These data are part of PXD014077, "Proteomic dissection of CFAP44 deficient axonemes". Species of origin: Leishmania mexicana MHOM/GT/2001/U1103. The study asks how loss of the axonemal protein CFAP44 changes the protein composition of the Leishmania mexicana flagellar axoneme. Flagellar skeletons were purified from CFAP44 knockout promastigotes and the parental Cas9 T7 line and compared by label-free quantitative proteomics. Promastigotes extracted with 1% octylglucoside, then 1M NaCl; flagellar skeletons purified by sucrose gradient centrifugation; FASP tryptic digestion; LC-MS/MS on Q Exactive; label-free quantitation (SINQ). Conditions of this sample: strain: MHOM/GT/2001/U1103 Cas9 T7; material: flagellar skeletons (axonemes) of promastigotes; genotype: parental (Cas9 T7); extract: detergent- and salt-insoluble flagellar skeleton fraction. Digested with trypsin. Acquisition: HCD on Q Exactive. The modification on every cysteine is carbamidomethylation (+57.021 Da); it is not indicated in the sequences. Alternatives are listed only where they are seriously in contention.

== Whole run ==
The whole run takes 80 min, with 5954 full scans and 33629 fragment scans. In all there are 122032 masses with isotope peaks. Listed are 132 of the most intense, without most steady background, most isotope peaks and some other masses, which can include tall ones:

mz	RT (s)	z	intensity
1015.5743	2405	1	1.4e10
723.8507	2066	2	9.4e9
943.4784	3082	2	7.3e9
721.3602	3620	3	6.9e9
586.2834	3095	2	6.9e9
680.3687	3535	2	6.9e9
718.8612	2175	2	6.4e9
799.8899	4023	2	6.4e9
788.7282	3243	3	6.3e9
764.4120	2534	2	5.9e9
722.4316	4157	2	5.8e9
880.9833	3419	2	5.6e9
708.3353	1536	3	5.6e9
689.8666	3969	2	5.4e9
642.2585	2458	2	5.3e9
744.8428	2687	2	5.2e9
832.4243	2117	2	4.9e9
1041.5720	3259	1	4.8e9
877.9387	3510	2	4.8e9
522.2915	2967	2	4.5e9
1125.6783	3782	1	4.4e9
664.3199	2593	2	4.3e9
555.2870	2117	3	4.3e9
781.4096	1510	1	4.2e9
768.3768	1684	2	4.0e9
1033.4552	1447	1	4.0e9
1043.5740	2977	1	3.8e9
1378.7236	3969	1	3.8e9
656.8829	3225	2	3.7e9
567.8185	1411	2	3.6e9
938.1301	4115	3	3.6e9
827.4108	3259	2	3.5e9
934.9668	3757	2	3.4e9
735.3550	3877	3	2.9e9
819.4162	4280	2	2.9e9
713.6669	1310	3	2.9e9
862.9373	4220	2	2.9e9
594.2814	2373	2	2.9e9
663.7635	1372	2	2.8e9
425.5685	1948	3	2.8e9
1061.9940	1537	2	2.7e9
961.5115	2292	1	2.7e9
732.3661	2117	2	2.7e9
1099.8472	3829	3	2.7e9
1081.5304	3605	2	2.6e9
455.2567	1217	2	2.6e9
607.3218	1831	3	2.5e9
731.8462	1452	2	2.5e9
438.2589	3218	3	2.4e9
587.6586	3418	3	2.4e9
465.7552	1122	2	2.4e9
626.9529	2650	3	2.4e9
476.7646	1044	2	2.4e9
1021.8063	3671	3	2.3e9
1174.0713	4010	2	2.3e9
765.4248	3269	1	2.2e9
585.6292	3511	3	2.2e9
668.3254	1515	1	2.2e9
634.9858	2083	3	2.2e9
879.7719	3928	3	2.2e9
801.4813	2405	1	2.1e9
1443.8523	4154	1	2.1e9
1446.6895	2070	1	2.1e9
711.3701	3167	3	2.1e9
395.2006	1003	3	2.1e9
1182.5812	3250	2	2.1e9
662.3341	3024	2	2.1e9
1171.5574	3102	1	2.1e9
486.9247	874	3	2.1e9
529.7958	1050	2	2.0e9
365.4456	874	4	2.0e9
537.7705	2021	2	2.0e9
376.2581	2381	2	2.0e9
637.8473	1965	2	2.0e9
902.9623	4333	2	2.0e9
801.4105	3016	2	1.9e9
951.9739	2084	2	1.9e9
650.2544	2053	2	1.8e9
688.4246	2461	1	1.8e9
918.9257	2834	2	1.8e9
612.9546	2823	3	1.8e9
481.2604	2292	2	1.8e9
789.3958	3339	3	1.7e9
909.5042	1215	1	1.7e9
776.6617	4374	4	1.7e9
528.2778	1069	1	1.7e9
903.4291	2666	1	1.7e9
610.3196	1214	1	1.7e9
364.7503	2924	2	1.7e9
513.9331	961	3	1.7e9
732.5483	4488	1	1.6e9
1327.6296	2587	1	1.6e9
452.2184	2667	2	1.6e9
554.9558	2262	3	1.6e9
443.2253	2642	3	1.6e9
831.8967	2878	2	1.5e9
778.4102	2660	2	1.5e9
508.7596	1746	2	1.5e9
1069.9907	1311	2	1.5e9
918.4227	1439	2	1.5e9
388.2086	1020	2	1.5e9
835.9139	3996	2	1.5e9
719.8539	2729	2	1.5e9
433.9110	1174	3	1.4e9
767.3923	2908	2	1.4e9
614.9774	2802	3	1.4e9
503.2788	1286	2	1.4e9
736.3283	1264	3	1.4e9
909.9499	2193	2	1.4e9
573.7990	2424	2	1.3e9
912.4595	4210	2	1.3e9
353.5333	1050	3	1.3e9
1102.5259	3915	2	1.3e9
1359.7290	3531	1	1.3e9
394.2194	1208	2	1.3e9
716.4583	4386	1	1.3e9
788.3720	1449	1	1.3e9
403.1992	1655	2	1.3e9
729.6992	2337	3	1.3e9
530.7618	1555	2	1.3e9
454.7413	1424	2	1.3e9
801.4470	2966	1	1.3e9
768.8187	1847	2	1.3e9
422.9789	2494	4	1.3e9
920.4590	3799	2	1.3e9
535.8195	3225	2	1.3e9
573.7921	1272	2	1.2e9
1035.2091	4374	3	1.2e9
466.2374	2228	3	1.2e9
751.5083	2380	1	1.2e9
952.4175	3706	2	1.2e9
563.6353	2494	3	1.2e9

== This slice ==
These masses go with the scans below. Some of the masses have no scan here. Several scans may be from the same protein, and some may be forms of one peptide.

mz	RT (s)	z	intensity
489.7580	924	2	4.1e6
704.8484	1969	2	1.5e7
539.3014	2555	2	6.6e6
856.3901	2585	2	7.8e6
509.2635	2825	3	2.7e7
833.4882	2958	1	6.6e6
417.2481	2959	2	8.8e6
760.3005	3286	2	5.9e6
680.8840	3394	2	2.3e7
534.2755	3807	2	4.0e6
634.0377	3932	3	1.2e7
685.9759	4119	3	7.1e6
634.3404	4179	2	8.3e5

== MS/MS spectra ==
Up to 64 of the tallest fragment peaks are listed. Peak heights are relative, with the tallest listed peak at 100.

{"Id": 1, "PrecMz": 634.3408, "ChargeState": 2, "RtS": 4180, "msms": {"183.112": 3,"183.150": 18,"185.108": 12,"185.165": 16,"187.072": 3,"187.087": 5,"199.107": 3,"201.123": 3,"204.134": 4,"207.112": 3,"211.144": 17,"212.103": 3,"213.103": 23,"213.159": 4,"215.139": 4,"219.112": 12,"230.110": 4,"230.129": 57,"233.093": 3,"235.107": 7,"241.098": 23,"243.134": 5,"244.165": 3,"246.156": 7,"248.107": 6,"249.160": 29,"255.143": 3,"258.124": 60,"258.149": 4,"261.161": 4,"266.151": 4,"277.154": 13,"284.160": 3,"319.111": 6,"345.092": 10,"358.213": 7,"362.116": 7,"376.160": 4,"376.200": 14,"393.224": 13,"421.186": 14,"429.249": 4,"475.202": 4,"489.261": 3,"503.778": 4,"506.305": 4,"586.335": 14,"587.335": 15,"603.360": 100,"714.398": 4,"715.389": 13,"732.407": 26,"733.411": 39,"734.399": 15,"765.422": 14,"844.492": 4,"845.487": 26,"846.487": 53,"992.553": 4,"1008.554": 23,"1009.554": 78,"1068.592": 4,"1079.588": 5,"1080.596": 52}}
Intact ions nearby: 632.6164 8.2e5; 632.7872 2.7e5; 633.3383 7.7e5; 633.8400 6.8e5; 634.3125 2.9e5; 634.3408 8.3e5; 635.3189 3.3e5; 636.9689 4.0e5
Peaks accounted for: 603.360 = y5, 1009.554 = y8 isotope, 258.124 = b2, 230.129 = a2, 846.487 = y7 isotope, 1080.596 = y9 isotope, 733.411 = y6 isotope, 845.487 = y7, 732.407 = y6, 1008.554 = y8, 587.335 = y5-NH3 isotope, 376.200 = y3-NH3, 586.335 = y5-NH3, 421.186 = b3, 393.224 = y3, 358.213 = PIF internal, 246.156 = y2, 1079.588 = y9, 506.305 = y4, 714.398 = y6-H2O, 429.249 = PIFA internal
Peptide: WAYLEPIFAR via the M+2 peak, 0.99
From: Cytoplasmic dynein 2 heavy chain 1 (LMXM_27_1750, E9AZ75)

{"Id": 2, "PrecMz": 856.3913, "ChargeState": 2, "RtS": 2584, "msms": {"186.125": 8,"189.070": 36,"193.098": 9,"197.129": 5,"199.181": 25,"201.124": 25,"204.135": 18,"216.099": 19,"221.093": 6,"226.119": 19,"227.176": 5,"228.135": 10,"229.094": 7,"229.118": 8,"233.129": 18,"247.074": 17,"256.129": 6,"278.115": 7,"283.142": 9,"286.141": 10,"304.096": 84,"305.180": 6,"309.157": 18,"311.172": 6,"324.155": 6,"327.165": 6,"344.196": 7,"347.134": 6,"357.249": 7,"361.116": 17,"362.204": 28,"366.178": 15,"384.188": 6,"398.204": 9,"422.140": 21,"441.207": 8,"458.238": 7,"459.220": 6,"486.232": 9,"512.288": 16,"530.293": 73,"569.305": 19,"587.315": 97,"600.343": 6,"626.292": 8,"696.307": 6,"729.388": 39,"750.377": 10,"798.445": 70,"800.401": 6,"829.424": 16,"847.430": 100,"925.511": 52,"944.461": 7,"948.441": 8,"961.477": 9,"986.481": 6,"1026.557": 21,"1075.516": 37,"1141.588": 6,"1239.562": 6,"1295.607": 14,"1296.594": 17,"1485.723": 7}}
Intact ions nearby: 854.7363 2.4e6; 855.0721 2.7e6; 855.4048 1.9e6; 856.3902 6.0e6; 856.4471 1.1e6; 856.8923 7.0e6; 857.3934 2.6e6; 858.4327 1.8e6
Peaks accounted for: 847.430 = y9, 587.315 = y7, 304.096 = b3, 530.293 = y6, 1075.516 = y12, 189.070 = b2, 362.204 = y4, 201.124 = DL-CO internal, 216.099 = GTG internal, 226.119 = GPA internal, 569.305 = y7-H2O, 204.135 = y2, 247.074 = MD internal, 829.424 = y9-H2O, 512.288 = y6-H2O, 1295.607 = y14, 750.377 = y8, 286.141 = DLG internal, 486.232 = PYGPA internal, 193.098 = GY-CO internal, 283.142 = GPAG internal, 961.477 = y10, 186.125 = y2-H2O, 229.118 = DL internal, 344.196 = y4-H2O, 278.115 = GYG internal, 229.094 = GGN internal, 305.180 = y3, 221.093 = GY internal, 384.188 = PAGTG internal, 327.165 = PAGT internal
Peptide: GMDLGYGGNPYGPAGTGK, 0.99
From: Cytoplasmic dynein 2 heavy chain 1 (LMXM_27_1750, E9AZ75)
Looks chimeric with: AAPASAAAAHAAEFSSSSSVPTPQISR [z=3] - 311.172 = b4, 398.204 = b5, 600.343 = y5, 798.445 = y7

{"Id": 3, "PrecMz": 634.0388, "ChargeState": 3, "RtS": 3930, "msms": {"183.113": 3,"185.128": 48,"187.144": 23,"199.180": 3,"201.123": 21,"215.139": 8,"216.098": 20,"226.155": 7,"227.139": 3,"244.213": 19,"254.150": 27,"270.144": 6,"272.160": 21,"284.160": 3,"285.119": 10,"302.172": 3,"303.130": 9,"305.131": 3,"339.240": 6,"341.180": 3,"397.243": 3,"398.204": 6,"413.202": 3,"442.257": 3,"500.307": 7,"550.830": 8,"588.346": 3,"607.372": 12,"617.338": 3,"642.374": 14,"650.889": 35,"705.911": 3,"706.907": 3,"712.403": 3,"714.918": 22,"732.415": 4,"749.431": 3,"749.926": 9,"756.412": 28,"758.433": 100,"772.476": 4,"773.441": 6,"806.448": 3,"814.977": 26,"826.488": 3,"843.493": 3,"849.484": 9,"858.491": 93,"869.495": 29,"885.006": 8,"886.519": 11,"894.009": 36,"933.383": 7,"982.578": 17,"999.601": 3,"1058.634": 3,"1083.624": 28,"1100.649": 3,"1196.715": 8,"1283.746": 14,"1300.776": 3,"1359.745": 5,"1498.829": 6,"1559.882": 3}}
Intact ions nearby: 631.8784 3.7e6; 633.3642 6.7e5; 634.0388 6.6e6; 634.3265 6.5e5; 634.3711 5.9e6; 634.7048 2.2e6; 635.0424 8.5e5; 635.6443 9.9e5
Peaks accounted for: 758.433 = y13^2, 858.491 = y15^2, 185.128 = b2, 894.009 = y16^2, 650.889 = y11^2, 869.495 = y7-NH3, 756.412 = y6-NH3, 1083.624 = y9-NH3, 254.150 = b3-H2O, 814.977 = y14^2, 187.144 = LT-CO internal, 714.918 = y12^2, 201.123 = SL internal, 272.160 = b3, 216.098 = SQ internal, 982.578 = y8-NH3, 642.374 = y5-NH3, 1283.746 = y11-NH3, 607.372 = y10^2, 886.519 = y7, 285.119 = SQS-H2O internal, 849.484 = y15-H2O^2, 749.926 = y13-NH3^2, 303.130 = SQS internal, 1196.715 = y10-NH3, 550.830 = y9^2, 215.139 = LT internal, 885.006 = y16-H2O^2, 500.307 = y8^2, 773.441 = y6, 1498.829 = y13-NH3, 749.431 = y13-H2O^2, 302.172 = SLT internal, 442.257 = y3-NH3, 705.911 = y12-H2O^2, 1100.649 = y9, 1300.776 = y11, 999.601 = y8, 284.160 = SLT-H2O internal, 183.113 = SL-H2O internal
Peptide: LASLSQSLTLLNSIQRR, 0.99
From: Cytoplasmic dynein 2 heavy chain 1 (LMXM_27_1750, E9AZ75)

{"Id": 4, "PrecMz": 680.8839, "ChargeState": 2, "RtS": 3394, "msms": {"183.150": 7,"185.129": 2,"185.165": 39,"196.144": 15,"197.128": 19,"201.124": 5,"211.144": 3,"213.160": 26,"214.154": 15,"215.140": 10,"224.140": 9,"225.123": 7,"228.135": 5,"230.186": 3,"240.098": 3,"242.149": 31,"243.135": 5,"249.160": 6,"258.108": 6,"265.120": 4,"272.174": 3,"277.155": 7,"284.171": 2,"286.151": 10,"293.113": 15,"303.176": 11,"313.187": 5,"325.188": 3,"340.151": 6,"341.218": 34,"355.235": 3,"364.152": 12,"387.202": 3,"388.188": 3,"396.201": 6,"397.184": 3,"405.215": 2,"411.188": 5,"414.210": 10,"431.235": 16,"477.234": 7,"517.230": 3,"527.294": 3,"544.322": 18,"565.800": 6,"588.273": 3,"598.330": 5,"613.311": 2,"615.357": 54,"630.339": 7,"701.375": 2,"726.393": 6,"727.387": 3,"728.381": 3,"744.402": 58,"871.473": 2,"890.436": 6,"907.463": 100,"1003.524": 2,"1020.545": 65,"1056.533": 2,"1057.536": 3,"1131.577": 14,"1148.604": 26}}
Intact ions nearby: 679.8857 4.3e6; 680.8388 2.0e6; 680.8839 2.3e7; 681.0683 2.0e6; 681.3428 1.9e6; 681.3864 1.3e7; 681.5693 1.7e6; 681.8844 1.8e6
Peaks accounted for: 907.463 = y7, 1020.545 = y8, 744.402 = y6, 615.357 = y5, 185.165 = a2, 341.218 = b3, 242.149 = LQ internal, 213.160 = b2, 1148.604 = y9, 544.322 = y4, 431.235 = y3, 214.154 = LQ-CO internal, 293.113 = YE internal, 1131.577 = y9-NH3, 364.152 = YEA internal, 303.176 = y2, 414.210 = y3-NH3, 286.151 = y2-NH3, 477.234 = LYEA internal, 277.155 = LY internal, 726.393 = y6-H2O, 890.436 = y7-NH3, 249.160 = LY-CO internal, 565.800 = y9-H2O^2, 598.330 = y5-NH3, 313.187 = ALQ internal, 265.120 = YE-CO internal, 355.235 = LQL internal, 527.294 = y4-NH3, 1003.524 = y8-NH3, 405.215 = QLY internal, 185.129 = AL internal
Peptide: VLQLYEALQQR, 0.99
From: Cytoplasmic dynein 2 heavy chain 1 (LMXM_27_1750, E9AZ75)

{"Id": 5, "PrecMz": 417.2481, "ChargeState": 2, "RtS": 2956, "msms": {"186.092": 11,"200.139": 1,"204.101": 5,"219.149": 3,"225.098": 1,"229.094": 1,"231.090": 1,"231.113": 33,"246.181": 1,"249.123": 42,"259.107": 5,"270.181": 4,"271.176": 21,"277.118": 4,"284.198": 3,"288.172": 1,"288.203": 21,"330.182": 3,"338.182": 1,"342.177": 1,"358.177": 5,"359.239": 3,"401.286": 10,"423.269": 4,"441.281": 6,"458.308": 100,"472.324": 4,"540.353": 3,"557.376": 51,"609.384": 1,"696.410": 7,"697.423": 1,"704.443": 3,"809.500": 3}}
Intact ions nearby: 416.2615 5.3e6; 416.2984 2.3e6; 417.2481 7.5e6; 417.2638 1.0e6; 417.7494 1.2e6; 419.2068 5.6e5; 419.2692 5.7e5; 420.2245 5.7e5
Peaks accounted for: 458.308 = y4, 557.376 = y5, 249.123 = a2, 288.203 = y2, 271.176 = y2-NH3, 401.286 = y3, 441.281 = y4-NH3, 259.107 = b2-H2O, 358.177 = b3-H2O, 270.181 = VGI internal, 277.118 = b2, 704.443 = y6, 540.353 = y5-NH3, 284.198 = GIL internal
Peptide: EFVGILR, 0.99
From: Cytoplasmic dynein 2 heavy chain 1 (LMXM_27_1750, E9AZ75)

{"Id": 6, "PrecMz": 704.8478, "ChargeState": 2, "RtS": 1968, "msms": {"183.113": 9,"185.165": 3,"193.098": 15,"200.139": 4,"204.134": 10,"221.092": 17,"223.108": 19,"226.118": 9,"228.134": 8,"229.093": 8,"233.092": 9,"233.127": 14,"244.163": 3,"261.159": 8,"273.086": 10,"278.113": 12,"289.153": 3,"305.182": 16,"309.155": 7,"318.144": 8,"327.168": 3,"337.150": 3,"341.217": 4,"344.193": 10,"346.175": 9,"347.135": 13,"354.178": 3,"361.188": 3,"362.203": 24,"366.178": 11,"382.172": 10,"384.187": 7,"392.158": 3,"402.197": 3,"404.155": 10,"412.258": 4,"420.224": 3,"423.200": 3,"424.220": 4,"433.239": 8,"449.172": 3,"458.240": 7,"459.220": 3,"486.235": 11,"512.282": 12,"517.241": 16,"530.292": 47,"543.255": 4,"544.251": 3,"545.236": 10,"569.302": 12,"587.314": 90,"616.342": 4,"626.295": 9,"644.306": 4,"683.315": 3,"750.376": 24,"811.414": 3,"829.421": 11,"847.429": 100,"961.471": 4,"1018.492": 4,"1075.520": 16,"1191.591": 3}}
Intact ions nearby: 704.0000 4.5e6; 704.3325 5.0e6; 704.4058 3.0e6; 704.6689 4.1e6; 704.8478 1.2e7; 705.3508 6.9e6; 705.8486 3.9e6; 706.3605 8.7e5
Compared with scan 2, the neutral mass is about 303.09 Da lighter. The peaks in common include that scan's y3, y4, y6, y7, y8, y9, y10 and y12.
Peaks accounted for: 847.429 = y9, 587.314 = y7, 530.292 = y6, 750.376 = y8, 362.203 = y4, 221.092 = GY internal, 305.182 = y3, 1075.520 = y12, 193.098 = GY-CO internal, 278.113 = GYG internal, 569.302 = y7-H2O, 512.282 = y6-H2O, 829.421 = y9-H2O, 486.235 = PYGPA internal, 204.134 = y2, 545.236 = b6-NH3, 344.193 = y4-H2O, 226.118 = GPA internal, 229.093 = GGN internal, 318.144 = PYG internal, 433.239 = y5, 384.187 = PAGTG internal, 1018.492 = y11, 961.471 = y10, 543.255 = PYGPAG internal, 424.220 = y9^2, 392.158 = YGGN internal, 544.251 = b6-H2O, 327.168 = PAGT internal
Peptide: LGYGGNPYGPAGTGK, 0.99
From: Cytoplasmic dynein 2 heavy chain 1 (LMXM_27_1750, E9AZ75)

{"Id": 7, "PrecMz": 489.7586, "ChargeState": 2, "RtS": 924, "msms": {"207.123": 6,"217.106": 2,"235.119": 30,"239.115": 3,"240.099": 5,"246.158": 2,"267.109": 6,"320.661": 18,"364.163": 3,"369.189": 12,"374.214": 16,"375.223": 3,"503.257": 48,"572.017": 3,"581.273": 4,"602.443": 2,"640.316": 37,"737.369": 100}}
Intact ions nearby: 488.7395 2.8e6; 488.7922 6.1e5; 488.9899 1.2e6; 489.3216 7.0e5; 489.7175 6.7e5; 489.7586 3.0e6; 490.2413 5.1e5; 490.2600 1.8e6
Peaks accounted for: 737.369 = y6, 503.257 = y4, 640.316 = y5, 235.119 = PH internal, 320.661 = y5^2, 374.214 = y3, 369.189 = y6^2, 267.109 = HE internal, 207.123 = PH-CO internal, 364.163 = PHE internal, 239.115 = HE-CO internal, 246.158 = y2
Peptide: GALPHEQAR, 0.99
From: Cytoplasmic dynein 2 heavy chain 1 (LMXM_27_1750, E9AZ75)

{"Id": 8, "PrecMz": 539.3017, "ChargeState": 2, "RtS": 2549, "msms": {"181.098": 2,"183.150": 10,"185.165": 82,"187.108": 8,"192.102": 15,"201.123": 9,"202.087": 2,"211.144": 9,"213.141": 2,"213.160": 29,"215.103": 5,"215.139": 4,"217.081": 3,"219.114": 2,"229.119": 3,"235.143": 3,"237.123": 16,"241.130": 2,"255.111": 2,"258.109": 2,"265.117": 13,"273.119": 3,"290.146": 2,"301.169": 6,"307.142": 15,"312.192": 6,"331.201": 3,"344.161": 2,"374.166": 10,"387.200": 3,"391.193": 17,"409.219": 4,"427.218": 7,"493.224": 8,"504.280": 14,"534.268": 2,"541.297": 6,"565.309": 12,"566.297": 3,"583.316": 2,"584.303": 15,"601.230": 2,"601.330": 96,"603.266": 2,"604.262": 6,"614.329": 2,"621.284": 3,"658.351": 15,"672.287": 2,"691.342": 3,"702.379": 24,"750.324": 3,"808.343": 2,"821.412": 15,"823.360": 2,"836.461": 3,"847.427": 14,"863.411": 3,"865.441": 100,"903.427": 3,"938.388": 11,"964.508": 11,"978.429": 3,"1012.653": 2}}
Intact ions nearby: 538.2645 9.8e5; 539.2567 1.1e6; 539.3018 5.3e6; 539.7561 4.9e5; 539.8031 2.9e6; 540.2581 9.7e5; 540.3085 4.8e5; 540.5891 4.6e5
Peaks accounted for: 865.441 = y7, 601.330 = y5, 185.165 = a2, 213.160 = b2, 702.379 = y6, 391.193 = y3, 237.123 = YT-CO internal, 584.303 = y5-NH3, 504.280 = y4, 847.427 = y7-H2O, 265.117 = YT internal, 964.508 = y8, 374.166 = y3-NH3, 183.150 = PL-CO internal, 211.144 = PL internal, 427.218 = PLTD internal, 301.169 = y5^2, 312.192 = TPL internal, 215.139 = LT internal, 217.081 = TD internal, 273.119 = y2-NH3, 290.146 = y2, 583.316 = y5-H2O
Peptide: LVYTPLTDR, 0.99
From: Cytoplasmic dynein 2 heavy chain 1 (LMXM_27_1750, E9AZ75)

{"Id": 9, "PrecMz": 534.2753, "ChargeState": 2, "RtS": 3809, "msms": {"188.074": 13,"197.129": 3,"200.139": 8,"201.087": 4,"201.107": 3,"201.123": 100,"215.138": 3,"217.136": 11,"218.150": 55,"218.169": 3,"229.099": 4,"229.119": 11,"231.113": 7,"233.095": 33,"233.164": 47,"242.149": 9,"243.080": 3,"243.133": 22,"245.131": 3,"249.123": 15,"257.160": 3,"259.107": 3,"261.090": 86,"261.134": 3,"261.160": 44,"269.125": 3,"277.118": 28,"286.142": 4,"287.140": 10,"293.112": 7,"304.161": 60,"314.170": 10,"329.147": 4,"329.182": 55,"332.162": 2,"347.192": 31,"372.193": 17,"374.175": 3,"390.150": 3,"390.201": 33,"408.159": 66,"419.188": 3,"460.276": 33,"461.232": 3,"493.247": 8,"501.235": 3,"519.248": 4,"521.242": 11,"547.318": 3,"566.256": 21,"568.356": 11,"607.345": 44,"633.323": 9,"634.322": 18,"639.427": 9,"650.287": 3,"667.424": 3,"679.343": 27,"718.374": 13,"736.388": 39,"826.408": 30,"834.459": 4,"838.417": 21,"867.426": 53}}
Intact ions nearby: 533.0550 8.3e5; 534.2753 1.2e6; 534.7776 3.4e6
Peaks accounted for: 201.123 = b2, 408.159 = MEF internal, 329.182 = y3-H2O, 218.150 = y2, 867.426 = y7, 607.345 = y5, 736.388 = y6, 390.201 = EFL internal, 460.276 = y4, 347.192 = y3, 372.193 = EFL-H2O internal, 718.374 = y6-H2O, 521.242 = LMEF internal, 314.170 = LEA internal, 200.139 = y2-H2O, 390.150 = MEF-H2O internal, 374.175 = LME internal, 332.162 = b3
Peptide: SLMEFLEAK, 0.99
From: Cytoplasmic dynein 2 heavy chain 1 (LMXM_27_1750, E9AZ75)

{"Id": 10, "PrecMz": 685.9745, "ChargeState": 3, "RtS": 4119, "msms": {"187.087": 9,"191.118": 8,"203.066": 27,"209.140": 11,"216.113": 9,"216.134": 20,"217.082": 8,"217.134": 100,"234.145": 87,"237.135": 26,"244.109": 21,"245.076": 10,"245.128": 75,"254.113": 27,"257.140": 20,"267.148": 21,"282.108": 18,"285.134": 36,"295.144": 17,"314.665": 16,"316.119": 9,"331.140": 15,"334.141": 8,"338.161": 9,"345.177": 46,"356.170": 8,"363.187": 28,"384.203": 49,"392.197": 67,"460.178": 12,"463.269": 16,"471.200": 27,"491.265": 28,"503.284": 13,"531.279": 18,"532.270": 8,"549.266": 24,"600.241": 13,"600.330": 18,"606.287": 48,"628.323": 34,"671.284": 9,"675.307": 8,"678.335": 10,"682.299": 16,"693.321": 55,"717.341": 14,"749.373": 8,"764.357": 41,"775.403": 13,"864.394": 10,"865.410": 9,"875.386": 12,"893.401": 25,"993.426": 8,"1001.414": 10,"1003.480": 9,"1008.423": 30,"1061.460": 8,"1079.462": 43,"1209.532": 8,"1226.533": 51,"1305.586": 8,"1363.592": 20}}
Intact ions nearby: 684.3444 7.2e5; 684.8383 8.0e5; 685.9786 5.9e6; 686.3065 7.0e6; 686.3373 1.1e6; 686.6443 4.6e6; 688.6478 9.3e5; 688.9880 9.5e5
Peaks accounted for: 217.134 = PF-CO internal, 234.145 = y2, 245.128 = PF internal, 392.197 = PFF internal, 693.321 = b6, 1226.533 = y11, 384.203 = FVH internal, 606.287 = y5, 345.177 = y3-H2O, 1079.462 = y10, 764.357 = y7, 285.134 = HF internal, 628.323 = PFFVH internal, 1008.423 = y9, 491.265 = PFFV internal, 363.187 = y3, 471.200 = HFAD internal, 203.066 = b2, 237.135 = VH internal, 893.401 = y8, 549.266 = y4, 267.148 = FF-CO internal, 244.109 = GW internal, 257.140 = HF-CO internal, 216.134 = y2-H2O, 1363.592 = b12, 282.108 = b3-H2O, 295.144 = FF internal, 682.299 = b12^2, 331.140 = SGW internal, 875.386 = y8-H2O, 209.140 = VH-CO internal, 245.076 = DE internal, 338.161 = y6-H2O^2, 216.113 = GW-CO internal, 1061.460 = y10-H2O, 356.170 = HFA internal, 334.141 = FAD internal, 675.307 = b6-H2O, 217.082 = ES internal
Peptide: DSPFFVHFADEASGWESK, 0.99
From: Cytoplasmic dynein 2 heavy chain 1 (LMXM_27_1750, E9AZ75)

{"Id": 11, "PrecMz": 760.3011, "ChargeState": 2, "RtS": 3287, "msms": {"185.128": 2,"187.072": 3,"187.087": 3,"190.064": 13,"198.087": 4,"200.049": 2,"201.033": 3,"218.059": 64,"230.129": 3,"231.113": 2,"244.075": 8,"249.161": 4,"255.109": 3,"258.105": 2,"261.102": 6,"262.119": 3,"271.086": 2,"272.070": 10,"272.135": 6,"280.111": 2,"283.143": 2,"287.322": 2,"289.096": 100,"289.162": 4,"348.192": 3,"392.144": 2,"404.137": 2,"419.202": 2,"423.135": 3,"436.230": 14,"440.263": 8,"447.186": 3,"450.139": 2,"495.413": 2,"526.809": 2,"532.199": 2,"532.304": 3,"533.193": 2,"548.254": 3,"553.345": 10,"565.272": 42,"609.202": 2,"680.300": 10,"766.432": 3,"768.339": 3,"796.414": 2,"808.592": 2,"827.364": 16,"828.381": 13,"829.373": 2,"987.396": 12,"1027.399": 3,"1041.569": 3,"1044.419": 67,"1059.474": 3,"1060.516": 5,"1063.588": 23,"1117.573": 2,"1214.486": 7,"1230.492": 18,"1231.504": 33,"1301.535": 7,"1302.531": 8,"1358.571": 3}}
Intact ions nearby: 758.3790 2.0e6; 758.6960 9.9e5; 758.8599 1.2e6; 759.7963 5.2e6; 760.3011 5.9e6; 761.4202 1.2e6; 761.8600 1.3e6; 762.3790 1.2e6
Peaks accounted for: 289.096 = b3, 1044.419 = y8, 218.059 = b2, 565.272 = y4, 1231.504 = y9 isotope, 1230.492 = y9, 827.364 = y6, 436.230 = y3, 190.064 = a2, 987.396 = y7, 680.300 = y5, 1302.531 = y10 isotope, 1301.535 = y10, 272.135 = y2-NH3, 261.102 = a3, 289.162 = y2, 1027.399 = y8-NH3, 423.135 = CFD internal, 262.119 = FN internal, 532.199 = b5, 271.086 = b3-H2O, 392.144 = FDE internal, 419.202 = y3-NH3, 200.049 = b2-H2O, 404.137 = WGC internal
Peptide: CGAWGCFDEFNR via the M+1 peak, 0.99
From: Cytoplasmic dynein 2 heavy chain 1 (LMXM_27_1750, E9AZ75)

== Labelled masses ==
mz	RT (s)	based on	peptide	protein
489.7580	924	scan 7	GALPHEQAR	Cytoplasmic dynein 2 heavy chain 1 (E9AZ75)
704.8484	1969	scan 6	LGYGGNPYGPAGTGK	Cytoplasmic dynein 2 heavy chain 1 (E9AZ75)
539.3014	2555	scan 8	LVYTPLTDR	Cytoplasmic dynein 2 heavy chain 1 (E9AZ75)
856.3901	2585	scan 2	GMDLGYGGNPYGPAGTGK	Cytoplasmic dynein 2 heavy chain 1 (E9AZ75)
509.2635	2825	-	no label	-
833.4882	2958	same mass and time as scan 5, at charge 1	EFVGILR	Cytoplasmic dynein 2 heavy chain 1 (E9AZ75)
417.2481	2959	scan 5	EFVGILR	Cytoplasmic dynein 2 heavy chain 1 (E9AZ75)
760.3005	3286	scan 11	CGAWGCFDEFNR via the M+1 peak	Cytoplasmic dynein 2 heavy chain 1 (E9AZ75)
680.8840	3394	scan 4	VLQLYEALQQR	Cytoplasmic dynein 2 heavy chain 1 (E9AZ75)
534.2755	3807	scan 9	SLMEFLEAK	Cytoplasmic dynein 2 heavy chain 1 (E9AZ75)
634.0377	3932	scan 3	LASLSQSLTLLNSIQRR	Cytoplasmic dynein 2 heavy chain 1 (E9AZ75)
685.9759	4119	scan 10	DSPFFVHFADEASGWESK	Cytoplasmic dynein 2 heavy chain 1 (E9AZ75)
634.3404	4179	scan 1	WAYLEPIFAR via the M+2 peak	Cytoplasmic dynein 2 heavy chain 1 (E9AZ75)

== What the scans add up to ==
- Scans 1, 2, 3, 4, 5, 6, 7, 8, 9, 10 and 11: 11 peptides of Cytoplasmic dynein 2 heavy chain 1 (LMXM_27_1750, E9AZ75). These scans cover residues 1460-1513, 1520-1526, 1560-1568, 1803-1811, 1819-1836, 1875-1886 and 2106-2116 of its 4470 residues.